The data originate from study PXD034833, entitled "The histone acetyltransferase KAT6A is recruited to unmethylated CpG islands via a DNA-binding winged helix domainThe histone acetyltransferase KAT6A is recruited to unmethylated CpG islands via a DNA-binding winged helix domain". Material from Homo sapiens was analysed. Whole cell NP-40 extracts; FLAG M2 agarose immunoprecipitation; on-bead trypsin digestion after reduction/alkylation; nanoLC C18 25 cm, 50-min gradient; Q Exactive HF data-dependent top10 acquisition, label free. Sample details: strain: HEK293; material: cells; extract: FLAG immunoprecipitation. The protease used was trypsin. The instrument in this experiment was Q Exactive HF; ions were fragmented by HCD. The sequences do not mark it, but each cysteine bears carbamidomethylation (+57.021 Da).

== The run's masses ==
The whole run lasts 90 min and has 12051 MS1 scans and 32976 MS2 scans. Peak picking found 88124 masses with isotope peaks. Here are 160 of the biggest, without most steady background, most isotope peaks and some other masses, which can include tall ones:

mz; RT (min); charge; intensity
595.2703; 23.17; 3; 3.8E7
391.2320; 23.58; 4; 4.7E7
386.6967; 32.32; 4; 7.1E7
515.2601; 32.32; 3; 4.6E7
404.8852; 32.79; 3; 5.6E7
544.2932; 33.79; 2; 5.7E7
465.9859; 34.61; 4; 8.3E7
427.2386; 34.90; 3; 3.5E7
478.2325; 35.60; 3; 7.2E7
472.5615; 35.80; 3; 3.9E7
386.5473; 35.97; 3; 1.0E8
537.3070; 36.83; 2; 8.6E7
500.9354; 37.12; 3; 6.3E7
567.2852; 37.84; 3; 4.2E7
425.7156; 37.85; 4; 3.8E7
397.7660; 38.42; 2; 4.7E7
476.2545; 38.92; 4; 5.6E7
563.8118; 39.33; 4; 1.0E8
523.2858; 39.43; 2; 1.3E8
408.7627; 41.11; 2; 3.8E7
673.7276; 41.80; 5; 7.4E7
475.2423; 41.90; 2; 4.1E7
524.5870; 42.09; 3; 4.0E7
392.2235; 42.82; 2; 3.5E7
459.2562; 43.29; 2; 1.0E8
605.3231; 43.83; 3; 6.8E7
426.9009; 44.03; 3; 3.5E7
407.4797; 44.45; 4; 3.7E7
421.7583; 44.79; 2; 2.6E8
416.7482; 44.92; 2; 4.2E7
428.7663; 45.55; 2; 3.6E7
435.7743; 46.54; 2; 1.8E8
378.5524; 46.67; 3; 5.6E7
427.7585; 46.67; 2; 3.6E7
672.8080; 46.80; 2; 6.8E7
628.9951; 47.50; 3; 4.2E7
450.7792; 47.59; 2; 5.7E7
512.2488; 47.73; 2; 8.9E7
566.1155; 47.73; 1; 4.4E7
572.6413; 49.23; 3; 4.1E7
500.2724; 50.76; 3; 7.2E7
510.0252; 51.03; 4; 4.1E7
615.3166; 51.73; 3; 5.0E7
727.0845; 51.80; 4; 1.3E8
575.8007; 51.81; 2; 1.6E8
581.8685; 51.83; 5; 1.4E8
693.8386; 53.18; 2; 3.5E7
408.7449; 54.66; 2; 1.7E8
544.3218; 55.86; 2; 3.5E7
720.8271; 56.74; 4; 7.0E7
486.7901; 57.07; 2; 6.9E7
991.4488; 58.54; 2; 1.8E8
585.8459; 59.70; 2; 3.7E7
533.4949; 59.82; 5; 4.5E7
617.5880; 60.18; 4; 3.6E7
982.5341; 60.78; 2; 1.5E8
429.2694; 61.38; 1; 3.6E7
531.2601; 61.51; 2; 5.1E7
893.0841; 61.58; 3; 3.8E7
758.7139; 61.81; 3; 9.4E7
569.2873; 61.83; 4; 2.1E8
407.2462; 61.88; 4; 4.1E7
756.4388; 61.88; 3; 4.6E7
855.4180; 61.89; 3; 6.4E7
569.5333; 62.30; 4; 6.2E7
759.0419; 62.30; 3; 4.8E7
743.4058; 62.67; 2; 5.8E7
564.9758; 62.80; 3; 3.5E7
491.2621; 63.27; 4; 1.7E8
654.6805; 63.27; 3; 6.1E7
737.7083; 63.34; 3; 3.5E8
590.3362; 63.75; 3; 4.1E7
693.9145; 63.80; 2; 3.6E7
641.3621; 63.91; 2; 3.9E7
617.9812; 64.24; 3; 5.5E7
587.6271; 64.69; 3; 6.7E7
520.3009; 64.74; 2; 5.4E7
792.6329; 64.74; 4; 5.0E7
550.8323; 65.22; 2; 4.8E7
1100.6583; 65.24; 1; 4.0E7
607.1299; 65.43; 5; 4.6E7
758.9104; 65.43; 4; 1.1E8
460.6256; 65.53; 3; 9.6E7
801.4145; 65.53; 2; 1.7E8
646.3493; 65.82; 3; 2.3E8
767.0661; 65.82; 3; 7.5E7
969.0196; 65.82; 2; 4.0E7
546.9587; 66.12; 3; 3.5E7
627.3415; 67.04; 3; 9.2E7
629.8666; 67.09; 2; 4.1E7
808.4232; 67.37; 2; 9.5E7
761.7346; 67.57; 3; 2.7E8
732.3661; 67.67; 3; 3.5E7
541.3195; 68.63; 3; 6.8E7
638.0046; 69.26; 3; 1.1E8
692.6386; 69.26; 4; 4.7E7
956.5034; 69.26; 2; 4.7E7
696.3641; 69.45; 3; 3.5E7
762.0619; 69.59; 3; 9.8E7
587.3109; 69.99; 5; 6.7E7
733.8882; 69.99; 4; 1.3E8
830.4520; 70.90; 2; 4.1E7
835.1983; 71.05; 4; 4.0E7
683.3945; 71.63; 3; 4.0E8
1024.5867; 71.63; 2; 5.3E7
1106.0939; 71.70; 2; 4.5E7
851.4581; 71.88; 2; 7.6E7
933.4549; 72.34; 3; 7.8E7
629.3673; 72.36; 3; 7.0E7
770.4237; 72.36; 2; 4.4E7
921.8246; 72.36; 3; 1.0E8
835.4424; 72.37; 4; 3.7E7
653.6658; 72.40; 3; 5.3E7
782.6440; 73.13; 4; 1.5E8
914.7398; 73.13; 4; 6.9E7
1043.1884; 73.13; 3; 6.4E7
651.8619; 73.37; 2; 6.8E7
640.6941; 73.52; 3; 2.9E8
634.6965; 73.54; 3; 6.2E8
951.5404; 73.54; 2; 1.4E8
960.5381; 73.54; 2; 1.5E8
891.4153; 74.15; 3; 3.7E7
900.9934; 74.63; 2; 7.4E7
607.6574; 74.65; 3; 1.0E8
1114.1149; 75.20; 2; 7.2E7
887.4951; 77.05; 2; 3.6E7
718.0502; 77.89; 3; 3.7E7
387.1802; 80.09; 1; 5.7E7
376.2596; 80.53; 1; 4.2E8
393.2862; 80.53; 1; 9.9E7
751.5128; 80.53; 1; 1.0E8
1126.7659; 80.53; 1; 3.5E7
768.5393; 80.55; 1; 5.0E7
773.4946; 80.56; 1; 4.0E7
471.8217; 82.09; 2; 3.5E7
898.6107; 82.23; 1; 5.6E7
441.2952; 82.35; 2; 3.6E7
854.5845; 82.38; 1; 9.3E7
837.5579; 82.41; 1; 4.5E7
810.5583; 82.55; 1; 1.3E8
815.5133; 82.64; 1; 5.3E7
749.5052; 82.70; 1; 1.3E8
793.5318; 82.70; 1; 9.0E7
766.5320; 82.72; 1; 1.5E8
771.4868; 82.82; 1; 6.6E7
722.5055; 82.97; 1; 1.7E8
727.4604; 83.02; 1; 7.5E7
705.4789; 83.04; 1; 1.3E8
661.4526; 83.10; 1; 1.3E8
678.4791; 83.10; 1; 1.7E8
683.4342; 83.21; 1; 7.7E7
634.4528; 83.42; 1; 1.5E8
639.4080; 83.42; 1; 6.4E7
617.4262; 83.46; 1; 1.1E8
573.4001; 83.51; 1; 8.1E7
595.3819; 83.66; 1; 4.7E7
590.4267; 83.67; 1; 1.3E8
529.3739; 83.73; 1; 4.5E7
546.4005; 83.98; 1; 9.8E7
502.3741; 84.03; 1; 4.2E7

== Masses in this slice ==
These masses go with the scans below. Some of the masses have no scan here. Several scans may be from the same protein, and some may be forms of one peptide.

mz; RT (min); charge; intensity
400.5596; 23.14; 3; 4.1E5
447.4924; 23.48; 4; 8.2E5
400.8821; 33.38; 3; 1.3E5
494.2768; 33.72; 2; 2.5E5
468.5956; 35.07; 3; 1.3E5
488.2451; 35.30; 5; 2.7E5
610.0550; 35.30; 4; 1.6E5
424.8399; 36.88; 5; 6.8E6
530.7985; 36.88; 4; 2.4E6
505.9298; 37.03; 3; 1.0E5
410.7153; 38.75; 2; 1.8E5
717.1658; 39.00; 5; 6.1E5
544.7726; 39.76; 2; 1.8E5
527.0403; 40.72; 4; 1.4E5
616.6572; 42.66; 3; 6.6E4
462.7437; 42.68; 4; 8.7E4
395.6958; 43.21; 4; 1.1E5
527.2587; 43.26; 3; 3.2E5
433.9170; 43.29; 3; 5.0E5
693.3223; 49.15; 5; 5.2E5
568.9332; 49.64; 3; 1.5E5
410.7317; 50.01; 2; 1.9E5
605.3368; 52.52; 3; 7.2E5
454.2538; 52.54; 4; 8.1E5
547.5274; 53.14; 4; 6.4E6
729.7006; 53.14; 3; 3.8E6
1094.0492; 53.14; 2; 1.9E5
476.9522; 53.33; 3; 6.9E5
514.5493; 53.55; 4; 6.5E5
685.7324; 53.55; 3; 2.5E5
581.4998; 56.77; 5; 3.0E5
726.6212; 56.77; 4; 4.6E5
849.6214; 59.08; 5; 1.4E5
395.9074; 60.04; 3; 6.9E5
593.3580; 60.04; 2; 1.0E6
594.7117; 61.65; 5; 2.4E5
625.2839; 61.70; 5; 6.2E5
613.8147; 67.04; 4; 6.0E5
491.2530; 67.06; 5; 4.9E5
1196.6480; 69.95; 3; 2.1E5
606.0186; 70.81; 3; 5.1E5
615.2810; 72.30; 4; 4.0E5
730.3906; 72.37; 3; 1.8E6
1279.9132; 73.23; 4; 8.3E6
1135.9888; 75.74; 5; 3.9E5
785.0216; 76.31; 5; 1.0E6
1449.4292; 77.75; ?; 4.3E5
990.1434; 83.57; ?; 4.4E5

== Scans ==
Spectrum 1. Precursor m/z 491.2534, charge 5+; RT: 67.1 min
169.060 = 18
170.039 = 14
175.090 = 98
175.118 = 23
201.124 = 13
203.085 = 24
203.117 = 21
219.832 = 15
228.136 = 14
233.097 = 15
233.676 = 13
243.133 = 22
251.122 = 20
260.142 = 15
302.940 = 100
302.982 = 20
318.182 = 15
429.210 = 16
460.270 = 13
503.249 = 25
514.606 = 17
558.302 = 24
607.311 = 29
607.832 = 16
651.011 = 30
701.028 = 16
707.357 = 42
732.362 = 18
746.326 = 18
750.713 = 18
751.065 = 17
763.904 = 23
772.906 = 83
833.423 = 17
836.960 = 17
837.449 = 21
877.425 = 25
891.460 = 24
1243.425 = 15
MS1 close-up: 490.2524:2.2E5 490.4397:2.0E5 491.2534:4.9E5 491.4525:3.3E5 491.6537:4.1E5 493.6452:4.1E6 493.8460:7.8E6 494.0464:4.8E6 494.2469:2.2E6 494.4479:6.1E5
Peptide: AMEGIFMKPSELLKAEAHHAEL
Reliability: 0.90
Explained peaks: 877.425 (y8); 772.906 (y14++); 836.960 (y15++); 558.302 (y15+++); 651.011 (y17+++); 750.713 (y20+++); 203.085 (b2); 503.249 (b9++); 243.133 (y2-H2O); 607.832 (y11-NH3++); 763.904 (y14-H2O++); 175.090 (a2); 260.142 (MK internal); 318.182 (GIF internal)

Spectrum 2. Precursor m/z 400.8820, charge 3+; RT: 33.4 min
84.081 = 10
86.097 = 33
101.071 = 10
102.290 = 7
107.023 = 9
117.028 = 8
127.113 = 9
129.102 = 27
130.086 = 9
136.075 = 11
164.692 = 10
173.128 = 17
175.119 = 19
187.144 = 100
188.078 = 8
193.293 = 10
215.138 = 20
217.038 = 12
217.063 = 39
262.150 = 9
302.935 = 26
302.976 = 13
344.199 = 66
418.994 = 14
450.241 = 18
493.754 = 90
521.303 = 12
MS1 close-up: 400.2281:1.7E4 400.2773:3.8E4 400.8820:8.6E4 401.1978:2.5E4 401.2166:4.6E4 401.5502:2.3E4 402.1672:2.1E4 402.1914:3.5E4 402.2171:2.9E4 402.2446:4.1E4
Peptide: TLSPDQRVER
Reliability: 0.90
Explained peaks: 175.119 (y1); 344.199 (y5++); 450.241 (y7++); 493.754 (y8++); 215.138 (b2); 187.144 (a2); 86.097 (L/I immonium); 101.071 (Q immonium)

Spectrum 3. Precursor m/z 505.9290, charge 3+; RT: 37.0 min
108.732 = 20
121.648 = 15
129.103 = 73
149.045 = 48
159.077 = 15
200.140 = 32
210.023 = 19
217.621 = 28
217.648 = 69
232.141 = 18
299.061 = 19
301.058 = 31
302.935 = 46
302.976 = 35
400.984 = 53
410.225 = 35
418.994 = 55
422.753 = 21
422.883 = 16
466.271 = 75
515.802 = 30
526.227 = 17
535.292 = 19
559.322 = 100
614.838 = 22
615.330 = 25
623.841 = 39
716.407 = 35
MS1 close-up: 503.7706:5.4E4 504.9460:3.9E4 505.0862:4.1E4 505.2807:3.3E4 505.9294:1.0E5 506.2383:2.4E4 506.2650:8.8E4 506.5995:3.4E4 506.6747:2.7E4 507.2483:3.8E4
Peptide: [Gln->pyro-Glu]-QSAESVSKGGEKLGR
Reliability: 0.99
Explained peaks: 232.141 (y2); 716.407 (y7); 422.753 (y8++); 466.271 (y9++); 515.802 (y10++); 559.322 (y11++); 623.841 (y12++); 614.838 (y12-H2O++); 615.330 (y12-NH3++)

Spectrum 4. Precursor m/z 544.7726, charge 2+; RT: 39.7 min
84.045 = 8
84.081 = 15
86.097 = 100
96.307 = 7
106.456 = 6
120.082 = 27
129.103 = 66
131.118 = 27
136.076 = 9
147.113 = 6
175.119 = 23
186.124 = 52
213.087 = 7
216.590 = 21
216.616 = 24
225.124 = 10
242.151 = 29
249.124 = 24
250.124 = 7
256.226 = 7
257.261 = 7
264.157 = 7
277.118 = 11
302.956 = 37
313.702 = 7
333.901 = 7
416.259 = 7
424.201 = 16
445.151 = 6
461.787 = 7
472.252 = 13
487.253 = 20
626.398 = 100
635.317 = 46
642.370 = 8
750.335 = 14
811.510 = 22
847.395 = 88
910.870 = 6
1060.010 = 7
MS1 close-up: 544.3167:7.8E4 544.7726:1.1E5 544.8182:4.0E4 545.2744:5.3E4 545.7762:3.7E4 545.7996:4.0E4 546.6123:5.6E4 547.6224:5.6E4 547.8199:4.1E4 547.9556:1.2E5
Peptide: IQPDYPAER
Reliability: 0.99
Explained peaks: 175.119 (y1); 472.252 (y4); 635.317 (y5); 750.335 (y6); 847.395 (y7); 424.201 (y7++); 242.151 (b2); 225.124 (b2-NH3); 84.045 (E-H2O immonium); 86.097 (L/I immonium); 136.076 (Y immonium)

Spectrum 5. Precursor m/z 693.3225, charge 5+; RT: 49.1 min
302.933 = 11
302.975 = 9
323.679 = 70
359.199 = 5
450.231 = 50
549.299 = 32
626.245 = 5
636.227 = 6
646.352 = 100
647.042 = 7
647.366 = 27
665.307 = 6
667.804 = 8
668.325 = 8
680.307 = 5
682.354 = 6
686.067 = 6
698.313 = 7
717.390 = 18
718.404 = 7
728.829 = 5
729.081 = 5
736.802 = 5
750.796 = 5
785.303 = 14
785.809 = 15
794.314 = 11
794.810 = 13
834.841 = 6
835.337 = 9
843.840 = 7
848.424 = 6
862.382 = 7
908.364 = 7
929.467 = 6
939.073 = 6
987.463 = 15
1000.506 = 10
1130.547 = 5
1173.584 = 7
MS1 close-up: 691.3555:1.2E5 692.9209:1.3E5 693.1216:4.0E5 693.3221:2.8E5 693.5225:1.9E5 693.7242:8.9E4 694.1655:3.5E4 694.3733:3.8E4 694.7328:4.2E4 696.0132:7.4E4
Peptide: not identified

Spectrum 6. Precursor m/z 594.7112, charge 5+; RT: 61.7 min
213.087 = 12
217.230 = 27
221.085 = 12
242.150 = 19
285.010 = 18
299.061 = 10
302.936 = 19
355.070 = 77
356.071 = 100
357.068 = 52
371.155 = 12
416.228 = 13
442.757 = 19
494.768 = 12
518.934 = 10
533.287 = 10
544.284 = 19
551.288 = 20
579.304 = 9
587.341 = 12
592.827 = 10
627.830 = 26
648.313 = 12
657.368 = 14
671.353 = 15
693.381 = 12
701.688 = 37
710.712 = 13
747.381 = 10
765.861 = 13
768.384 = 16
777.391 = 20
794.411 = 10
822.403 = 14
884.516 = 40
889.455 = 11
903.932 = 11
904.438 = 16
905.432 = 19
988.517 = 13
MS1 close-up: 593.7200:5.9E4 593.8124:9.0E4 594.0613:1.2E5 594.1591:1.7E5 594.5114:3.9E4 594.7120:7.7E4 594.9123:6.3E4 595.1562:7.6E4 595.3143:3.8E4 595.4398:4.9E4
Peptide: LQPHNLADVLTVNPDSPASDPTVFHKR picked at isotope +1
Reliability: 0.85
Explained peaks: 587.341 (y4); 884.516 (y7); 442.757 (y7++); 579.304 (y10++); 627.830 (y11++); 671.353 (y12++); 777.391 (y14++); 242.150 (b2); 889.455 (b8); 988.517 (b9); 494.768 (b9++); 768.384 (y14-H2O++); 592.827 (b11-H2O++); 371.155 (DSPA internal); 533.287 (PHNLA internal); 648.313 (PHNLAD internal)

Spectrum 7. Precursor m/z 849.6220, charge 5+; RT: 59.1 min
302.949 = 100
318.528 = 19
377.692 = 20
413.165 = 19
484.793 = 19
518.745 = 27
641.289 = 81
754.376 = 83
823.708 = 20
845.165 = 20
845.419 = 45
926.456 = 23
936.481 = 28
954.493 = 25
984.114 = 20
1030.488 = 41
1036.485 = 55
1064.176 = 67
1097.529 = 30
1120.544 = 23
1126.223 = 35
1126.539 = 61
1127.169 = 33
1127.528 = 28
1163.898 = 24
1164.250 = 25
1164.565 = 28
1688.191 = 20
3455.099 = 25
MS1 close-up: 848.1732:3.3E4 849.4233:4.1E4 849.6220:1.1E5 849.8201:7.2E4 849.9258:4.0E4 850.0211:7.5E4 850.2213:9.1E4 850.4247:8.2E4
Peptide: HSSTEVLLSVTGEQYGRPISGQKEVHGMAQPSQNNYWK picked at isotope +1
Reliability: 0.55
Explained peaks: 1036.485 (y8); 518.745 (y8++); 1164.565 (y9); 1030.488 (y27+++); 1064.176 (y28+++); 1126.223 (y30+++); 1163.898 (y31+++); 641.289 (b6); 754.376 (b7); 377.692 (b7++); 954.493 (b9); 936.481 (b9-H2O)

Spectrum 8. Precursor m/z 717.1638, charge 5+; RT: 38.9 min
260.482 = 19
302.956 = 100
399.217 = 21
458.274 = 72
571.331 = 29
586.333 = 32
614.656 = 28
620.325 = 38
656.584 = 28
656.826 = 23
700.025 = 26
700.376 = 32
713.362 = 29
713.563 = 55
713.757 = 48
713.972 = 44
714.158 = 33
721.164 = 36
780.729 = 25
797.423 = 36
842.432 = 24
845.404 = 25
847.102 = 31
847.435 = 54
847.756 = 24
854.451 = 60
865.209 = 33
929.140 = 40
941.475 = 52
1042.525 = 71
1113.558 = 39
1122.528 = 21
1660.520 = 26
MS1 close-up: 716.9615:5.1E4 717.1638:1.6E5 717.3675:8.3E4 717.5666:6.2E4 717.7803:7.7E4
Peptide: SRGPPRPRPAPAVGEAEDKEN[Deamidated]QQATSGPNQPSVR
Reliability: 0.15
Competing matches: SRGPPRPRPAPAVGEAEDKENQQATSGPNQPSVR picked at isotope +1 (prob. 0.10); SRGPPRPRPAPAVGEAEDKENQ[Deamidated]QATSGPNQPSVR (prob. 0.05); SRGPPRPRPAPAVGEAEDKENQQ[Deamidated]ATSGPNQPSVR (prob. 0.05)
Explained peaks (best match): 458.274 (y4); 586.333 (y5); 700.376 (y6); 797.423 (y7); 399.217 (y7++); 854.451 (y8); 941.475 (y9); 1042.525 (y10); 1113.558 (y11); 700.025 (b20+++); 847.435 (b24+++); 929.140 (b27+++); 713.563 (precursor-H2O^5); 713.757 (precursor-NH3^5)

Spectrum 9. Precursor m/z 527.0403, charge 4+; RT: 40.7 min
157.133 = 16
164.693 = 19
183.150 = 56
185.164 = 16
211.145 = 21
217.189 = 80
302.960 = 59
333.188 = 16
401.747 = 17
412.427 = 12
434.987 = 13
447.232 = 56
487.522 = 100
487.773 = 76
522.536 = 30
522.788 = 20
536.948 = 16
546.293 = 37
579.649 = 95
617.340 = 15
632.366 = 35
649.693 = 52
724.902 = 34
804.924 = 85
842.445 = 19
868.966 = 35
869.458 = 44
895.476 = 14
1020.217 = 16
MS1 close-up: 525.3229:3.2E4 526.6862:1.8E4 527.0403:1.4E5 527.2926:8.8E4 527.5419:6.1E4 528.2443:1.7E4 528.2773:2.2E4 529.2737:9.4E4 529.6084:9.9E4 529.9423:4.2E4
Peptide: GTPIKCGQPIRLTHVNTGR
Reliability: 0.99
Explained peaks: 333.188 (y3); 447.232 (y4); 546.293 (y5); 632.366 (y11++); 724.902 (y13++); 804.924 (y14++); 536.948 (y14+++); 868.966 (y15++); 579.649 (y15+++); 617.340 (y16+++); 649.693 (y17+++); 487.522 (y17++++); 522.536 (precursor-H2O++++); 522.788 (precursor-NH3++++); 183.150 (PI-CO internal); 211.145 (PI internal); 487.773 (y17++++ M+1)

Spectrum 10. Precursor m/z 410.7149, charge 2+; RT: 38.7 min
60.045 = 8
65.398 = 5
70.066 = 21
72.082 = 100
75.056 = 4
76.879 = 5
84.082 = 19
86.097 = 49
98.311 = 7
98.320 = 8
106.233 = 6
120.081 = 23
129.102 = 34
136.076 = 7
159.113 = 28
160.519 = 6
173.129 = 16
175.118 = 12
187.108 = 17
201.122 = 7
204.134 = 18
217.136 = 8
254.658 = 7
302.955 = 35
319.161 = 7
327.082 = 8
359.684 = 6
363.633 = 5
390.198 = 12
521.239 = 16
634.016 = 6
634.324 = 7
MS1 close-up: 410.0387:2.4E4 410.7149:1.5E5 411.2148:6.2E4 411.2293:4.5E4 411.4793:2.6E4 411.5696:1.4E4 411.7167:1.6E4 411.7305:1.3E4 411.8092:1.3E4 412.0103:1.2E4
Peptide: VSLMADGK
Reliability: 0.99
Explained peaks: 204.134 (y2); 319.161 (y3); 390.198 (y4); 521.239 (y5); 634.324 (y6); 187.108 (b2); 129.102 (y1-H2O); 159.113 (a2); 173.129 (SL-CO internal); 201.122 (SL internal); 60.045 (S immonium); 72.082 (V immonium); 84.082 (K-NH3 immonium); 86.097 (L/I immonium)

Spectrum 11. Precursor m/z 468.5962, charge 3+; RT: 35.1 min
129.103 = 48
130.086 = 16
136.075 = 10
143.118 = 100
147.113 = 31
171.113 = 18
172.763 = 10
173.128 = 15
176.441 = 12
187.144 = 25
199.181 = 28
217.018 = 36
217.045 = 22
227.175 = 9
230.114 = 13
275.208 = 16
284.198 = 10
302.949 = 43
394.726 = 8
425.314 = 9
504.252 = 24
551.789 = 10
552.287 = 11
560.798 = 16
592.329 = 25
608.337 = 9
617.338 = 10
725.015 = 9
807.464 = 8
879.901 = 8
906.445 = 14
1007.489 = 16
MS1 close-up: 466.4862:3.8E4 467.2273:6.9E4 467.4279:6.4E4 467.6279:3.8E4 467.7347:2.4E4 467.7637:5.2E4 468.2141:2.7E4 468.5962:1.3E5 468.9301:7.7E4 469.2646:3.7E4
Peptide: GILLTDGSEKDKK
Reliability: 0.99
Explained peaks: 147.113 (y1); 275.208 (y2); 906.445 (y8); 1007.489 (y9); 504.252 (y9++); 560.798 (y10++); 617.338 (y11++); 171.113 (b2); 284.198 (b3); 129.103 (y1-H2O); 130.086 (y1-NH3); 551.789 (y10-H2O++); 552.287 (y10-NH3++); 608.337 (y11-H2O++); 143.118 (a2); 199.181 (IL-CO internal); 227.175 (IL internal)

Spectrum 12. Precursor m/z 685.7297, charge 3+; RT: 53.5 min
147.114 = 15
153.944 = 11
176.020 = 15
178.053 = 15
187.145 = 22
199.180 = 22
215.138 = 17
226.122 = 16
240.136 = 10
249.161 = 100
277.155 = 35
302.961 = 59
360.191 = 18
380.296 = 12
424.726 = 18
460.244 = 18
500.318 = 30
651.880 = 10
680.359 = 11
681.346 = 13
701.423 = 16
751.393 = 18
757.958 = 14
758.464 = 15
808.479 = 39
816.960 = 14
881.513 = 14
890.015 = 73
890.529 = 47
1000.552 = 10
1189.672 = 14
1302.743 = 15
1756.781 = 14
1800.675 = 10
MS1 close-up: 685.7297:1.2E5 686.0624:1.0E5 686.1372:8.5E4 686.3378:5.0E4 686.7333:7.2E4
Peptide: YLYTLVITDKEKAEKLK
Reliability: 0.90
Explained peaks: 147.114 (y1); 1189.672 (y10); 1302.743 (y11); 651.880 (y11++); 701.423 (y12++); 757.958 (y13++); 808.479 (y14++); 890.015 (y15++); 277.155 (b2); 881.513 (y15-NH3++); 249.161 (a2); 187.145 (TL-CO internal); 215.138 (TL internal); 758.464 (y13++ M+1)

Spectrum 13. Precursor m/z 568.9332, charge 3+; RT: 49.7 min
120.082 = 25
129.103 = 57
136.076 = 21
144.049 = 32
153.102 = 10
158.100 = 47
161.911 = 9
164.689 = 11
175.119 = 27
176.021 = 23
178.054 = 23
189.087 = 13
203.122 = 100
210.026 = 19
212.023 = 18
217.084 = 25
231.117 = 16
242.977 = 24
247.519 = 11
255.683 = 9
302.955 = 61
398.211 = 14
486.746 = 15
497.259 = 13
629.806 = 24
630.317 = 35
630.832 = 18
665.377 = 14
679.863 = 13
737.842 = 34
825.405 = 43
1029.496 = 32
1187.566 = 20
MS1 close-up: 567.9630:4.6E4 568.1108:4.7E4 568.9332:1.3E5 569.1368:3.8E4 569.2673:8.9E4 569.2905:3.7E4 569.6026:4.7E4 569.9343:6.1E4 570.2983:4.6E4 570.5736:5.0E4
Peptide: MVSEAGTGFCFNTKR
Reliability: 0.99
Explained peaks: 175.119 (y1); 665.377 (y5); 825.405 (y6); 486.746 (y7++); 1029.496 (y8); 1187.566 (y10); 629.806 (y11++); 737.842 (y13++); 231.117 (b2); 203.122 (a2); 189.087 (SE-CO internal); 217.084 (SE internal); 120.082 (F immonium)

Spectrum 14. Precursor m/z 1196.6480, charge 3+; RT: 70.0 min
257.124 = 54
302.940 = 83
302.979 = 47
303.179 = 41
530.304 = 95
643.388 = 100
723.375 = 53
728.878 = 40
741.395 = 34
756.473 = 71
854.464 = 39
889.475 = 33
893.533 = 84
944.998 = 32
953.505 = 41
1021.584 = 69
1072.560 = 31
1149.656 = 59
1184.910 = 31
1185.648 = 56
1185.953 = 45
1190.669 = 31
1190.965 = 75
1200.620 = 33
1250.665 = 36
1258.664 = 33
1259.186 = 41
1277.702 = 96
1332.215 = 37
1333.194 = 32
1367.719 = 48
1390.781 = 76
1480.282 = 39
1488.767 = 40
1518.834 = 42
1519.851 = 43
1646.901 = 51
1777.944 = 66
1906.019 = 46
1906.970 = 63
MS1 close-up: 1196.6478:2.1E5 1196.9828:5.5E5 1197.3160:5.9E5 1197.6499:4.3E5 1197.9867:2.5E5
Peptide: EALGNKQLAFQQQLLQMQQLQQQHLLNLQR
Reliability: 0.99
Explained peaks: 303.179 (y2); 530.304 (y4); 643.388 (y5); 756.473 (y6); 893.533 (y7); 1021.584 (y8); 1149.656 (y9); 1277.702 (y10); 1390.781 (y11); 1518.834 (y12); 1646.901 (y13); 1777.944 (y14); 889.475 (y14++); 1906.019 (y15); 953.505 (y15++); 1258.664 (y20++); 1332.215 (y21++); 1367.719 (y22++); 741.395 (b7); 854.464 (b8); 1072.560 (b10); 1200.620 (b11); 728.878 (b13++); 944.998 (y15-NH3++); 723.375 (b7-H2O); 1190.965 (precursor-NH3+++); 257.124 (QQ internal)

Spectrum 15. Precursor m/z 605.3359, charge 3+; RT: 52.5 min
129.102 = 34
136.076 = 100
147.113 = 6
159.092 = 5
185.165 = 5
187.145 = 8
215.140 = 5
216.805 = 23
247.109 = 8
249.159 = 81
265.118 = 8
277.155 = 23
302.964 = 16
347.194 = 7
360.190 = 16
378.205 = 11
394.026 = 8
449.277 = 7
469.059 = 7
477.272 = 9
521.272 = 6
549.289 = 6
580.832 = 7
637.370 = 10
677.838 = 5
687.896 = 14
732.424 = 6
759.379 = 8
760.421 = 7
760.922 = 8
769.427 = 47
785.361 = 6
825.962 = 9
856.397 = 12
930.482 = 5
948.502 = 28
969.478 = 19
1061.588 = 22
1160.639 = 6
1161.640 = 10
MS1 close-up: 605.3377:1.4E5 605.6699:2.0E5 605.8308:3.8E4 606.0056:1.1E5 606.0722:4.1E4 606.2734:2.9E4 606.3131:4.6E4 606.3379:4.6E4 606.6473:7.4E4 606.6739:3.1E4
Compared with scan 12, this peptide measures about 241.18 Da lighter. Recurring here: that scan's b2 and y1. Moved by the same mass, divided by the ion's charge: scan 12's y10 to 948.502 (y8 here), y12++ to 580.832 (y10++ here), y13++ to 637.370 (y11++ here), y14++ to 687.896 (y12++ here), y15++ to 769.427 (y13++ here).
Peptide: YLYTLVITDKEKAEK
Reliability: 0.99
Explained peaks: 147.113 (y1); 347.194 (y3); 732.424 (y6); 948.502 (y8); 1061.588 (y9); 1160.639 (y10); 580.832 (y10++); 637.370 (y11++); 687.896 (y12++); 769.427 (y13++); 825.962 (y14++); 277.155 (b2); 129.102 (y1-H2O); 930.482 (y8-H2O); 760.421 (y13-H2O++); 760.922 (b13-H2O++); 249.159 (a2); 187.145 (TL-CO internal); 215.140 (TL internal); 247.109 (YT-H2O internal); 265.118 (YT internal); 360.190 (LYT-H2O internal); 378.205 (LYT internal); 477.272 (YTLV internal); 136.076 (Y immonium)

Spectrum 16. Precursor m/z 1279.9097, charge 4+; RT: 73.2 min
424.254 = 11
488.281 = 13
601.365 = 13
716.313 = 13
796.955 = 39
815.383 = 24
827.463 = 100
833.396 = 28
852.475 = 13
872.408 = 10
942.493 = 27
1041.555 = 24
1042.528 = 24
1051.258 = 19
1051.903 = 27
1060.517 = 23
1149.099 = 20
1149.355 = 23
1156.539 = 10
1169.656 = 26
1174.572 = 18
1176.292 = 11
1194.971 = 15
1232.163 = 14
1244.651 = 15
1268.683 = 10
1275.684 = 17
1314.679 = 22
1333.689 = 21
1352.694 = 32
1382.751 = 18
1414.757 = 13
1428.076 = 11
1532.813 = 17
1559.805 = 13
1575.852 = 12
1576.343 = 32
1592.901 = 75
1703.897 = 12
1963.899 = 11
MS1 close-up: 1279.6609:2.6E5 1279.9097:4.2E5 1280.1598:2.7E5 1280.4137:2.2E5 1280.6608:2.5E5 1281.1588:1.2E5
Peptide: no confident match

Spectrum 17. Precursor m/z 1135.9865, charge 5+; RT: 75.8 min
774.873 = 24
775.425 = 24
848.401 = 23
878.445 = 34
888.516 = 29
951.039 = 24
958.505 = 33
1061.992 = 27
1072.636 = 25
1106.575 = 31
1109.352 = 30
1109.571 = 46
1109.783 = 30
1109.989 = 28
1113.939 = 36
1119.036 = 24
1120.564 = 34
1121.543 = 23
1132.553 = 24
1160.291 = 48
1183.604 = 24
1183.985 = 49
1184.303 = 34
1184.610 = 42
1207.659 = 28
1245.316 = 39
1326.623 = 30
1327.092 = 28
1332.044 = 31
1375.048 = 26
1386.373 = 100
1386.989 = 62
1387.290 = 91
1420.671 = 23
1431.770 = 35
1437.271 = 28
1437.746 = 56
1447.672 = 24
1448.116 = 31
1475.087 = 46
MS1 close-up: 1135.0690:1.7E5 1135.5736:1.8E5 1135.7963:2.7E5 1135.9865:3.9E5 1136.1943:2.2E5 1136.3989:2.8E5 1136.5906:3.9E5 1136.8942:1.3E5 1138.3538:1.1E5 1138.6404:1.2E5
Peptide: no reliable match

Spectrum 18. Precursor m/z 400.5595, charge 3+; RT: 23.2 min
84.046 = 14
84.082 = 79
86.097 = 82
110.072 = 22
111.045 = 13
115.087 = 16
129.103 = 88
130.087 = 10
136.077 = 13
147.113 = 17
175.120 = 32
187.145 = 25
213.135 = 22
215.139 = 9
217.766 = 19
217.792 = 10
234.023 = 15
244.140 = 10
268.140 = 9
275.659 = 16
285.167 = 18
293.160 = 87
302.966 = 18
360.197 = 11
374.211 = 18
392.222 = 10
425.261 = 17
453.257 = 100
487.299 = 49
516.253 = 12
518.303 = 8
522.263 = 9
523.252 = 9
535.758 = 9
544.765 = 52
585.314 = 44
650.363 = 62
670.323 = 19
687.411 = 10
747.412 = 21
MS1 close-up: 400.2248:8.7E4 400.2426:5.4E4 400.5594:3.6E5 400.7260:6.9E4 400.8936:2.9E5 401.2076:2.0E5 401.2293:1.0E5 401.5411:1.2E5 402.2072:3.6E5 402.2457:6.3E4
Peptide: RQAPPPPPPSR
Reliability: 0.90
Explained peaks: 175.120 (y1); 650.363 (y6); 747.412 (y7); 374.211 (y7++); 285.167 (b2); 453.257 (b4); 275.659 (b5++); 244.140 (y2-H2O); 268.140 (b2-NH3); 425.261 (a4); 84.046 (Q-NH3 immonium)

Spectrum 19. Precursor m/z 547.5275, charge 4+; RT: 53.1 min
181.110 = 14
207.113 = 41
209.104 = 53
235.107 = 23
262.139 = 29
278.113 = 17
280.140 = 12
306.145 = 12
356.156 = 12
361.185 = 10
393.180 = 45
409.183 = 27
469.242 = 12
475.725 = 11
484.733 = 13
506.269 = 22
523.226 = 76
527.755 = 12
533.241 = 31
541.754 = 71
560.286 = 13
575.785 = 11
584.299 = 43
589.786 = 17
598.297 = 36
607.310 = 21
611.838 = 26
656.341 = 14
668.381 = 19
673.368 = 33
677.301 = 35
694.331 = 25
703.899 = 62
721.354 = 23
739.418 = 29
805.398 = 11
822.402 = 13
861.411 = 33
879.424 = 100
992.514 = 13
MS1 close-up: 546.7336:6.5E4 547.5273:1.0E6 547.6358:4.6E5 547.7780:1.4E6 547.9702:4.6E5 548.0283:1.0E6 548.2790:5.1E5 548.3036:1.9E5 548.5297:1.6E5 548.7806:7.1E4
Peptide: HAAENPGKYNILGTNTIMDK
Reliability: 0.99
Explained peaks: 262.139 (y2); 393.180 (y3); 506.269 (y4); 607.310 (y5); 721.354 (y6); 361.185 (y6++); 822.402 (y7); 879.424 (y8); 992.514 (y9); 209.104 (b2); 280.140 (b3); 409.183 (b4); 523.226 (b5); 677.301 (b7); 805.398 (b8); 484.733 (b9++); 541.754 (b10++); 598.297 (b11++); 861.411 (y8-H2O); 475.725 (b9-H2O++); 533.241 (b10-NH3++); 589.786 (b11-NH3++); 181.110 (a2); 278.113 (YN internal); 560.286 (PGKYN internal); 673.368 (PGKYNI internal)

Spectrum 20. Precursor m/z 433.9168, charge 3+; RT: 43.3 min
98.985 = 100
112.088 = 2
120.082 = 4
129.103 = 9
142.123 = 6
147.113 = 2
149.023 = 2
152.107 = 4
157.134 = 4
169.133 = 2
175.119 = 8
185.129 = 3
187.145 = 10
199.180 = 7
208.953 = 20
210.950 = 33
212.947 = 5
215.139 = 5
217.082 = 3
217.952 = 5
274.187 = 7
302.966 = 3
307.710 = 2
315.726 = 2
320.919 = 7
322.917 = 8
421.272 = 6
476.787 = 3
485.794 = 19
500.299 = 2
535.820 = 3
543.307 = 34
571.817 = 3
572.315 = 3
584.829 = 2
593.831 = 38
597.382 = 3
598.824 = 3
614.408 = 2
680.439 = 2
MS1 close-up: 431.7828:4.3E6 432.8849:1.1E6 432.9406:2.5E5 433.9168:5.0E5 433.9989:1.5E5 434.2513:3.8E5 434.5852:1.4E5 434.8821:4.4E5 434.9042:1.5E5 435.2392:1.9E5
Peptide: LTDEQVALVRR
Reliability: 0.99
Explained peaks: 175.119 (y1); 614.408 (y5); 307.710 (y5++); 421.272 (y7++); 485.794 (y8++); 543.307 (y9++); 593.831 (y10++); 215.139 (b2); 597.382 (y5-NH3); 476.787 (y8-H2O++); 584.829 (y10-H2O++); 187.145 (a2); 112.088 (R-NH3 immonium)

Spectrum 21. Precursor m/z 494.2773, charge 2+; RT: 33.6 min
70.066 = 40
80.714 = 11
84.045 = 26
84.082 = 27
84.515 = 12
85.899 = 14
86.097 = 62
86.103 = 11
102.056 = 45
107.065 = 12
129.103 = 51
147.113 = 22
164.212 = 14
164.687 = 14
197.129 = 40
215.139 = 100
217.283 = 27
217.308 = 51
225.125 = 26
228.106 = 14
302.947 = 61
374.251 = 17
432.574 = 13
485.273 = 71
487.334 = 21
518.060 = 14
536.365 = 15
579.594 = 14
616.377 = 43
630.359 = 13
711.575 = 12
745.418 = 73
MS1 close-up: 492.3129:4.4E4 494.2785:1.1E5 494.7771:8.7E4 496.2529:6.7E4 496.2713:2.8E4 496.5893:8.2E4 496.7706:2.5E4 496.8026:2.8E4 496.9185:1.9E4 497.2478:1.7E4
Peptide: none found

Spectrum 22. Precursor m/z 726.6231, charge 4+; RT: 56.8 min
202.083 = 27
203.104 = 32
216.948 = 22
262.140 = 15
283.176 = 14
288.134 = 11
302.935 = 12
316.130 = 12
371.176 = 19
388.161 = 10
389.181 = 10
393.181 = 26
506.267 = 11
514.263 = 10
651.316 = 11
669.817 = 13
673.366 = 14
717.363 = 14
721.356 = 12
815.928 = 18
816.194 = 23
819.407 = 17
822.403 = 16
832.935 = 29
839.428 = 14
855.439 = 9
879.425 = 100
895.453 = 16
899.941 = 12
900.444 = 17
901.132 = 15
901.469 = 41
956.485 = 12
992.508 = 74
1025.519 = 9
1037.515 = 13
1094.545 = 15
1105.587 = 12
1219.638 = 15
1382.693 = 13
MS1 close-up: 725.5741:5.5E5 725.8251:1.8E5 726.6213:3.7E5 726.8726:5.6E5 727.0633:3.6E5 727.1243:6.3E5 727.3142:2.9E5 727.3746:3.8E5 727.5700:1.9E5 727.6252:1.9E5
Compared with scan 19, this peptide measures about 716.38 Da heavier. Shared peaks include that scan's y2, y3, y4, y6, y7, y8 and y9. Shifted by that mass, divided by the ion's charge: scan 19's b10++ to 899.941 (b16++ here), b11++ to 956.485 (b17++ here).
Peptide: TTWVTKHAAENPGKYNILGTNTIMDK
Reliability: 0.99
Explained peaks: 262.140 (y2); 393.181 (y3); 506.267 (y4); 721.356 (y6); 822.403 (y7); 879.425 (y8); 992.508 (y9); 1105.587 (y10); 1219.638 (y11); 1382.693 (y12); 832.935 (y15++); 1025.519 (y19++); 901.132 (y24+++); 203.104 (b2); 389.181 (b3); 899.941 (b16++); 956.485 (b17++); 371.176 (b3-H2O); 283.176 (PGK internal); 288.134 (TW internal); 673.366 (PGKYNI internal); 900.444 (b16++ M+1); 901.469 (y24+++ M+1)

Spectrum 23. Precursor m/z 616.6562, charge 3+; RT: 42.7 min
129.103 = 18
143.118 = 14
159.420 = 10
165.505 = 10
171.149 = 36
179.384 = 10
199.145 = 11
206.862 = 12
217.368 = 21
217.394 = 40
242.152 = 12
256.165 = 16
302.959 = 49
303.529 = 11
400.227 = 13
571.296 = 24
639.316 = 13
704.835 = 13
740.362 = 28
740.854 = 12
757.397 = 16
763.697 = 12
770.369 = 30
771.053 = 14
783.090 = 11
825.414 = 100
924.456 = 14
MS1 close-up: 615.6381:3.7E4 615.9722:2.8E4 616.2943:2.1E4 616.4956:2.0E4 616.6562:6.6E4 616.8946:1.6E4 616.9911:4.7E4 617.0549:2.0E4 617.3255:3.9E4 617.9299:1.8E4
Peptide: VVGLAMGTKDKEDEVTR
Reliability: 0.90
Explained peaks: 639.316 (y11++); 704.835 (y12++); 740.362 (y13++); 825.414 (y15++); 199.145 (b2); 256.165 (b3); 171.149 (a2); 242.152 (GLA internal)

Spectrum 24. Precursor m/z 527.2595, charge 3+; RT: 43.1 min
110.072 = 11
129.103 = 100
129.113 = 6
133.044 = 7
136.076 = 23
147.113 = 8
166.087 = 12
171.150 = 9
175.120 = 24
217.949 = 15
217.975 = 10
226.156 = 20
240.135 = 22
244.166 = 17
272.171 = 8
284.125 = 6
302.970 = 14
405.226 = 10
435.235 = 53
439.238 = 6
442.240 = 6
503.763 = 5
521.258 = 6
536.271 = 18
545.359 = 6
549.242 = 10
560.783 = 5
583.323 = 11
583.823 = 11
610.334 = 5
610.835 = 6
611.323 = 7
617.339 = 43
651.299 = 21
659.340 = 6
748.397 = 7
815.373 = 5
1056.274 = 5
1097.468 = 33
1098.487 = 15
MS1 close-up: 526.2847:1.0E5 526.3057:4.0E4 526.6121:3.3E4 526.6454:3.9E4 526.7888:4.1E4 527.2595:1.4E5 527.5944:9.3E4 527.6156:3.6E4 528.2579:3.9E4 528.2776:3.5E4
Peptide: EKPKPDAYDMMVR
Reliability: 0.90
Explained peaks: 175.120 (y1); 405.226 (y3); 536.271 (y4); 651.299 (y5); 1097.468 (y9); 549.242 (y9++); 240.135 (b2-H2O); 748.397 (b7-H2O); 521.258 (precursor-H2O+++); 284.125 (PDA internal); 129.113 (R immonium); 136.076 (Y immonium)

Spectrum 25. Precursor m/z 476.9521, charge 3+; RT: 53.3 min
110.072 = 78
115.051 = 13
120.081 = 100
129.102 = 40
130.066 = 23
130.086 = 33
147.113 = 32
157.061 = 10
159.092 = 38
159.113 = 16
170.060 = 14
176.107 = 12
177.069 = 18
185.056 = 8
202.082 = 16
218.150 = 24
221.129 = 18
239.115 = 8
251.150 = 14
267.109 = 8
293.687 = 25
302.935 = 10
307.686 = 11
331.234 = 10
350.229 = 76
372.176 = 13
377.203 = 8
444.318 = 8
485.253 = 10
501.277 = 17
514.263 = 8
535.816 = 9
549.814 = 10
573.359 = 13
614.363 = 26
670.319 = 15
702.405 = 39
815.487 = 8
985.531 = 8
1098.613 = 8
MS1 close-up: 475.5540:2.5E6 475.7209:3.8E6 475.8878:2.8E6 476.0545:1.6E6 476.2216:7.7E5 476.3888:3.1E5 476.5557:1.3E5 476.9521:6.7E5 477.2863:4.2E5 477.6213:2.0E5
Peptide: SRKELIEELIAK
Reliability: 0.99
Explained peaks: 147.113 (y1); 218.150 (y2); 331.234 (y3); 444.318 (y4); 573.359 (y5); 702.405 (y6); 815.487 (y7); 501.277 (b4); 614.363 (b5); 307.686 (b5++); 985.531 (b8); 1098.613 (b9); 549.814 (b9++); 129.102 (y1-H2O); 130.086 (y1-NH3); 372.176 (IEE internal)

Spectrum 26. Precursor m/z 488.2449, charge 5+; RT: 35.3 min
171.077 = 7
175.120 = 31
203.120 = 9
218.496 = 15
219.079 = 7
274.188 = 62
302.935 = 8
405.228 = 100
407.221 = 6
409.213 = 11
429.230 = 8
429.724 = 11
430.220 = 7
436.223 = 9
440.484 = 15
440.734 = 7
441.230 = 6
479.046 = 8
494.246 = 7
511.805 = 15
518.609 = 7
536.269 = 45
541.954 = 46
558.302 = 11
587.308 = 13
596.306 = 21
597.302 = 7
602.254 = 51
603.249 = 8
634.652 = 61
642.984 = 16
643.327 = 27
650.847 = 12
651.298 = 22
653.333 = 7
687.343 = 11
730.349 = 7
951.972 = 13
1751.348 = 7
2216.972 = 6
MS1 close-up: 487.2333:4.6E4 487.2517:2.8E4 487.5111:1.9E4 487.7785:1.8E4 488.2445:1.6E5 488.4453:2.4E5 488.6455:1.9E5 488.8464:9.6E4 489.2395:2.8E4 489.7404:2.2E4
Compared with scan 24, this peptide measures about 857.43 Da heavier. Shared peaks include scan 24's y1, y3, y4 and y5.
Peptide: SENRDKKEKPKPDAYDMMVR
Reliability: 0.99
Explained peaks: 175.120 (y1); 274.188 (y2); 405.228 (y3); 203.120 (y3++); 536.269 (y4); 651.298 (y5); 602.254 (b5); 730.349 (b6); 429.724 (b7++); 494.246 (b8++); 541.954 (b14+++); 596.306 (b15+++); 634.652 (b16+++)

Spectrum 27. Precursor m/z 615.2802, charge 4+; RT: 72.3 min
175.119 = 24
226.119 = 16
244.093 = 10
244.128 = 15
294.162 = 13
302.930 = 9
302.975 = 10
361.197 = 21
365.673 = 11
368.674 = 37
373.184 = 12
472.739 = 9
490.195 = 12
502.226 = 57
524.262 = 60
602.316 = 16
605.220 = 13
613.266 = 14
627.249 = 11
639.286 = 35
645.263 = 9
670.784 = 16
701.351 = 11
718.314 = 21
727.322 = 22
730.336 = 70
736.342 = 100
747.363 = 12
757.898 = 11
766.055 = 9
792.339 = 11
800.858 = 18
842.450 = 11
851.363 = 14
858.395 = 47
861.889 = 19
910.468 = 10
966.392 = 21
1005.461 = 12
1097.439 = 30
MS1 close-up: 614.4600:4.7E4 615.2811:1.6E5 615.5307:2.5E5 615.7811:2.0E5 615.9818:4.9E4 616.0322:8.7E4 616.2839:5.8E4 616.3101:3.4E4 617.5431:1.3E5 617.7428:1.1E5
Peptide: TRDELDQFLDKMDDPDYWR
Reliability: 0.99
Explained peaks: 175.119 (y1); 361.197 (y2); 524.262 (y3); 639.286 (y4); 736.342 (y5); 368.674 (y5++); 851.363 (y6); 966.392 (y7); 1097.439 (y8); 613.266 (y9++); 670.784 (y10++); 727.322 (y11++); 800.858 (y12++); 373.184 (b3); 502.226 (b4); 730.336 (b6); 365.673 (b6++); 858.395 (b7); 1005.461 (b8); 861.889 (b14++); 718.314 (y11-H2O++); 792.339 (y12-NH3++); 244.093 (DQ internal); 244.128 (DK internal); 490.195 (DKMD internal)

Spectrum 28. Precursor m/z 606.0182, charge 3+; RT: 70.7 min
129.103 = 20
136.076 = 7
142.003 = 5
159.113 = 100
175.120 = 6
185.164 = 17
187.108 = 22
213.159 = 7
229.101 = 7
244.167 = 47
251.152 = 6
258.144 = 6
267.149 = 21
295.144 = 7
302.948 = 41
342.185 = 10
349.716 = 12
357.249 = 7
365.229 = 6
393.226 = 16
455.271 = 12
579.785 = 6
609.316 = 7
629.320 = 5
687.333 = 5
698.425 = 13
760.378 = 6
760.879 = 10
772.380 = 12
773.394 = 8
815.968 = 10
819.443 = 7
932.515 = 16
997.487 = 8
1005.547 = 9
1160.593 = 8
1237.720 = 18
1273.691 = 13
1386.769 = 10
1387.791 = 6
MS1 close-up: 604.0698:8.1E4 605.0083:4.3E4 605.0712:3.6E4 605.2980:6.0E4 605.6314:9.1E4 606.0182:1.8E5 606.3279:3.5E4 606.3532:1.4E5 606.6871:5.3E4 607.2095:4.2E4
Peptide: SVAAIHPSLEIPMLIPK
Reliability: 0.90
Explained peaks: 244.167 (y2); 357.249 (y3); 698.425 (y6); 349.716 (y6++); 1237.720 (y11); 187.108 (b2); 258.144 (b3); 129.103 (y1-H2O); 159.113 (a2); 229.101 (PM internal); 251.152 (IH internal); 342.185 (IPM internal); 393.226 (AAIH internal); 455.271 (IPML internal)

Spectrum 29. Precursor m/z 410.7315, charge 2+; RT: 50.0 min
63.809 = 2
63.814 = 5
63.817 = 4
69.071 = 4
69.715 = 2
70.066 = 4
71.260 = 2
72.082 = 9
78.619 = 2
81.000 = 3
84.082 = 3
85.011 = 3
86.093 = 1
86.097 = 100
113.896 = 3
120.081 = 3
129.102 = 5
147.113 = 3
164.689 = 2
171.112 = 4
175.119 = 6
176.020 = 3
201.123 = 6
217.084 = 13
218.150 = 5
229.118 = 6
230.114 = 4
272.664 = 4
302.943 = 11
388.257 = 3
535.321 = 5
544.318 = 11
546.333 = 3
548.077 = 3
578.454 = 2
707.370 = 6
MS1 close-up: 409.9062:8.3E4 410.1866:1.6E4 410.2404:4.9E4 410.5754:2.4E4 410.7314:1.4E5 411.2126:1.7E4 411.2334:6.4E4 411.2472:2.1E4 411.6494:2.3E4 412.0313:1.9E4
Peptide: IGDFGLAK
Reliability: 0.99
Explained peaks: 147.113 (y1); 218.150 (y2); 388.257 (y4); 535.321 (y5); 707.370 (y7); 171.112 (b2); 129.102 (y1-H2O); 201.123 (y2-NH3); 84.082 (K-NH3 immonium); 86.097 (L/I immonium); 120.081 (F immonium)

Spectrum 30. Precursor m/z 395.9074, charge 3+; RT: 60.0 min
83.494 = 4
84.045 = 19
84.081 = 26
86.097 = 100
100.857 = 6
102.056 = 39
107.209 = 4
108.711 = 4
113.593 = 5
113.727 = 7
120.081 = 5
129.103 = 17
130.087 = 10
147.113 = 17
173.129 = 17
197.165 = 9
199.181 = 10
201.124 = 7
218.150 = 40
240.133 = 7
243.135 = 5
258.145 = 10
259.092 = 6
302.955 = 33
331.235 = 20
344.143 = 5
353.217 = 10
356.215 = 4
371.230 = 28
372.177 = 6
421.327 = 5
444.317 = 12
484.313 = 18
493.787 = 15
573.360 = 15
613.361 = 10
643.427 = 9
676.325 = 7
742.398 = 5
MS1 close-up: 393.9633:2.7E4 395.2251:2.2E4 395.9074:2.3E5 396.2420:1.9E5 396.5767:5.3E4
Against scan 25, the neutral mass is about 243.13 Da lighter. Recurring here: scan 25's y1, y2, y3, y4 and y5. Moved by the same mass: scan 25's b4 to 258.145 (b2 here), b5 to 371.230 (b3 here), b8 to 742.398 (b6 here).
Peptide: KELIEELIAK
Reliability: 0.99
Explained peaks: 147.113 (y1); 218.150 (y2); 331.235 (y3); 444.317 (y4); 573.360 (y5); 258.145 (b2); 371.230 (b3); 484.313 (b4); 613.361 (b5); 742.398 (b6); 129.103 (y1-H2O); 130.087 (y1-NH3); 201.124 (y2-NH3); 240.133 (b2-H2O); 353.217 (b3-H2O); 243.135 (EL internal); 259.092 (EE internal); 356.215 (ELI internal); 372.177 (IEE internal); 84.045 (E-H2O immonium); 84.081 (K-NH3 immonium); 86.097 (L/I immonium); 102.056 (E immonium)

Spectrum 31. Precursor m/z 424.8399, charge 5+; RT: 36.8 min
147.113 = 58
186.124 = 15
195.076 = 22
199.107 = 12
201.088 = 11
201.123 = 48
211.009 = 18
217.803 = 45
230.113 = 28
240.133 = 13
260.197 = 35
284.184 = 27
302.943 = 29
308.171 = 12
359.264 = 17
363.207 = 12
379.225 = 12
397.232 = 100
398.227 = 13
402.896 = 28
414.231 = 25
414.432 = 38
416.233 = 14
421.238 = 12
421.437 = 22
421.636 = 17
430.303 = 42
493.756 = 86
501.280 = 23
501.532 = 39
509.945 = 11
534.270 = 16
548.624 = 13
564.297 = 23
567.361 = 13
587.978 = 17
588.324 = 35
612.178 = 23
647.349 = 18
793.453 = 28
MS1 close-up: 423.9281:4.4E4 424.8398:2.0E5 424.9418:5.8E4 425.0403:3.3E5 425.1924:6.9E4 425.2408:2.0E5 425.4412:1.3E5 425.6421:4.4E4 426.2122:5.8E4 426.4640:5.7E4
Peptide: TQKKAEVEGKDLPEHAVLK
Reliability: 0.99
Explained peaks: 147.113 (y1); 260.197 (y2); 359.264 (y3); 430.303 (y4); 567.361 (y5); 284.184 (y5++); 793.453 (y7); 397.232 (y7++); 402.896 (y11+++); 588.324 (y16+++); 230.113 (b2); 564.297 (b15+++); 587.978 (b16+++); 421.238 (precursor-H2O^5); 421.437 (precursor-NH3^5); 186.124 (GK internal); 201.088 (AE internal); 308.171 (HAV internal); 414.231 (VEGK internal); 534.270 (PEHAV internal); 647.349 (PEHAVL internal); 421.636 (precursor-NH3^5 M+1)

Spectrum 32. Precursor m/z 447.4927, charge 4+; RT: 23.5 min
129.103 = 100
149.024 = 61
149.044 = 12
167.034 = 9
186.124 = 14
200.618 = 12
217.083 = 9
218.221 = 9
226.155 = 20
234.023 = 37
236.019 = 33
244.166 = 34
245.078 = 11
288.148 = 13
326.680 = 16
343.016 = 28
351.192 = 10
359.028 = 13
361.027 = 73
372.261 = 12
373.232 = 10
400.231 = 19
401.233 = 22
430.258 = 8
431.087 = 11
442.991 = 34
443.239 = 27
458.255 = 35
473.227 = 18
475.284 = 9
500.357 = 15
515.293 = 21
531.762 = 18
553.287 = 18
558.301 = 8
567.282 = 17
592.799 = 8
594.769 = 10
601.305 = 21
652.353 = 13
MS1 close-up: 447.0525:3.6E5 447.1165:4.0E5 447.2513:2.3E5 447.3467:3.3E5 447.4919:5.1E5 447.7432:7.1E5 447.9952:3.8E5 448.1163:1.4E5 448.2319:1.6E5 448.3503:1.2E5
Peptide: RMLGKDEDENVKKPK
Reliability: 0.99
Explained peaks: 244.166 (y2); 372.261 (y3); 500.357 (y4); 601.305 (y10++); 288.148 (b2); 401.233 (b3); 458.255 (b4); 351.192 (b6++); 473.227 (b8++); 594.769 (b10++); 129.103 (y1-H2O); 226.155 (y2-H2O); 592.799 (y10-NH3++); 430.258 (a4); 442.991 (precursor-H2O++++); 443.239 (precursor-NH3++++)

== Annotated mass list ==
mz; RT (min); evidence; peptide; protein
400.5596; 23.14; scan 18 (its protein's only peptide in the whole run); RQAPPPPPPSR; WASL (rests on one peptide)
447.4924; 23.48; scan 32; RMLGKDEDENVKKPK; NOP14
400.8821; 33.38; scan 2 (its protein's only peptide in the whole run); TLSPDQRVER; ING5 (rests on one peptide)
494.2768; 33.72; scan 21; unlabelled; -
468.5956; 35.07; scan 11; GILLTDGSEKDKK; SMARCA2
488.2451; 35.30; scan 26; SENRDKKEKPKPDAYDMMVR; NOP14
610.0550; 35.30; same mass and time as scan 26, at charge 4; SENRDKKEKPKPDAYDMMVR; NOP14
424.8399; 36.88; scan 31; TQKKAEVEGKDLPEHAVLK; HNRNPU
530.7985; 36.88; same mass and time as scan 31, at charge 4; TQKKAEVEGKDLPEHAVLK; HNRNPU
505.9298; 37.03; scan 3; [Gln->pyro-Glu]-QSAESVSKGGEKLGR; TIMM44
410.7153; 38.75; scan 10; VSLMADGK; ZFP91
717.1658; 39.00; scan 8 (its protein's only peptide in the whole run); SRGPPRPRPAPAVGEAEDKEN[Deamidated]QQATSGPNQPSVR (only a guess); YBX3, if the peptide is right (rests on one peptide)
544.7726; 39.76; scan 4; IQPDYPAER; SAP130
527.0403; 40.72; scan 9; GTPIKCGQPIRLTHVNTGR; SDF2
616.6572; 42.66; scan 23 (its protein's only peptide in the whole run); VVGLAMGTKDKEDEVTR; KDM5A (rests on one peptide)
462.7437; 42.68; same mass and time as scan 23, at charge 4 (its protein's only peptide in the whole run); VVGLAMGTKDKEDEVTR; KDM5A (rests on one peptide)
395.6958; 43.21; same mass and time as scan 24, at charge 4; EKPKPDAYDMMVR; NOP14
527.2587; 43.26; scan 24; EKPKPDAYDMMVR; NOP14
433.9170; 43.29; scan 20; LTDEQVALVRR; BOP1
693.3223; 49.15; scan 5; unlabelled; -
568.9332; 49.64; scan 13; MVSEAGTGFCFNTKR; MRPL33
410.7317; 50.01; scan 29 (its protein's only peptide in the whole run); IGDFGLAK; TYK2 (rests on one peptide)
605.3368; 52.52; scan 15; YLYTLVITDKEKAEK; RPL38
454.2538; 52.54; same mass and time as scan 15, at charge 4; YLYTLVITDKEKAEK; RPL38
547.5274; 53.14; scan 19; HAAENPGKYNILGTNTIMDK; HNRNPU
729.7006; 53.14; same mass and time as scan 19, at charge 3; HAAENPGKYNILGTNTIMDK; HNRNPU
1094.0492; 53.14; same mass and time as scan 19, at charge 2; HAAENPGKYNILGTNTIMDK; HNRNPU
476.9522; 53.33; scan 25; SRKELIEELIAK; NOP14
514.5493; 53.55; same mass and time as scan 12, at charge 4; YLYTLVITDKEKAEKLK; RPL38
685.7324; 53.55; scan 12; YLYTLVITDKEKAEKLK; RPL38
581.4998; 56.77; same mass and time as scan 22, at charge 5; TTWVTKHAAENPGKYNILGTNTIMDK; HNRNPU
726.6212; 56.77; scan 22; TTWVTKHAAENPGKYNILGTNTIMDK; HNRNPU
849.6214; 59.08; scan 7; HSSTEVLLSVTGEQYGRPISGQKEVHGMAQPSQNNYWK picked at isotope +1 (uncertain); SDF2, if the peptide is right
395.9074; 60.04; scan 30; KELIEELIAK; NOP14
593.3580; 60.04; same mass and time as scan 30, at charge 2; KELIEELIAK; NOP14
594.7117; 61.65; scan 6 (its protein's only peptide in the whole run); LQPHNLADVLTVNPDSPASDPTVFHKR picked at isotope +1; TYK2 (rests on one peptide)
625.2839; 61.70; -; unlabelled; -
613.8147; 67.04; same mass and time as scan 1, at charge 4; AMEGIFMKPSELLKAEAHHAEL; SDF2
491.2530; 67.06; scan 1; AMEGIFMKPSELLKAEAHHAEL; SDF2
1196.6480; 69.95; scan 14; EALGNKQLAFQQQLLQMQQLQQQHLLNLQR; FOXP4
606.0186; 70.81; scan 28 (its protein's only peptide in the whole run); SVAAIHPSLEIPMLIPK; PRPSAP2 (rests on one peptide)
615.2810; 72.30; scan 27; TRDELDQFLDKMDDPDYWR; BOP1
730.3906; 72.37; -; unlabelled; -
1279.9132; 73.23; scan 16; unlabelled; -
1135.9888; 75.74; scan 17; unlabelled; -
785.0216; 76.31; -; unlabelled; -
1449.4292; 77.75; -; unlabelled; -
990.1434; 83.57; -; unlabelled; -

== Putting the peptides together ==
- Scans 1 and 9: 2 peptides of Stromal cell-derived factor 2 (SDF2, Q99470). These scans cover residues 83-101 and 190-211 of its 211 residues. Scan 7 may belong here too.
- Scans 6 and 29: 2 peptides of Non-receptor tyrosine-protein kinase TYK2 (TYK2, P29597). These scans cover residues 869-895 and 1039-1046 of its 1187 residues.
- Scans 12 and 15: 2 peptides of Large ribosomal subunit protein eL38 (RPL38, P63173). These scans cover residues 41-57 of its 70 residues.
- Scans 19, 22 and 31: 3 peptides of Heterogeneous nuclear ribonucleoprotein U (HNRNPU, Q00839). These scans cover residues 511-536 and 617-635 of its 825 residues.
- Scans 20 and 27: 2 peptides of Ribosome biogenesis protein BOP1 (BOP1, Q14137). These scans cover residues 165-183 and 196-206 of its 746 residues.
- Scans 24, 25, 26, 30 and 32: 5 peptides of Nucleolar protein 14 (NOP14, P78316). These scans cover residues 188-199, 239-258 and 296-310 of its 857 residues.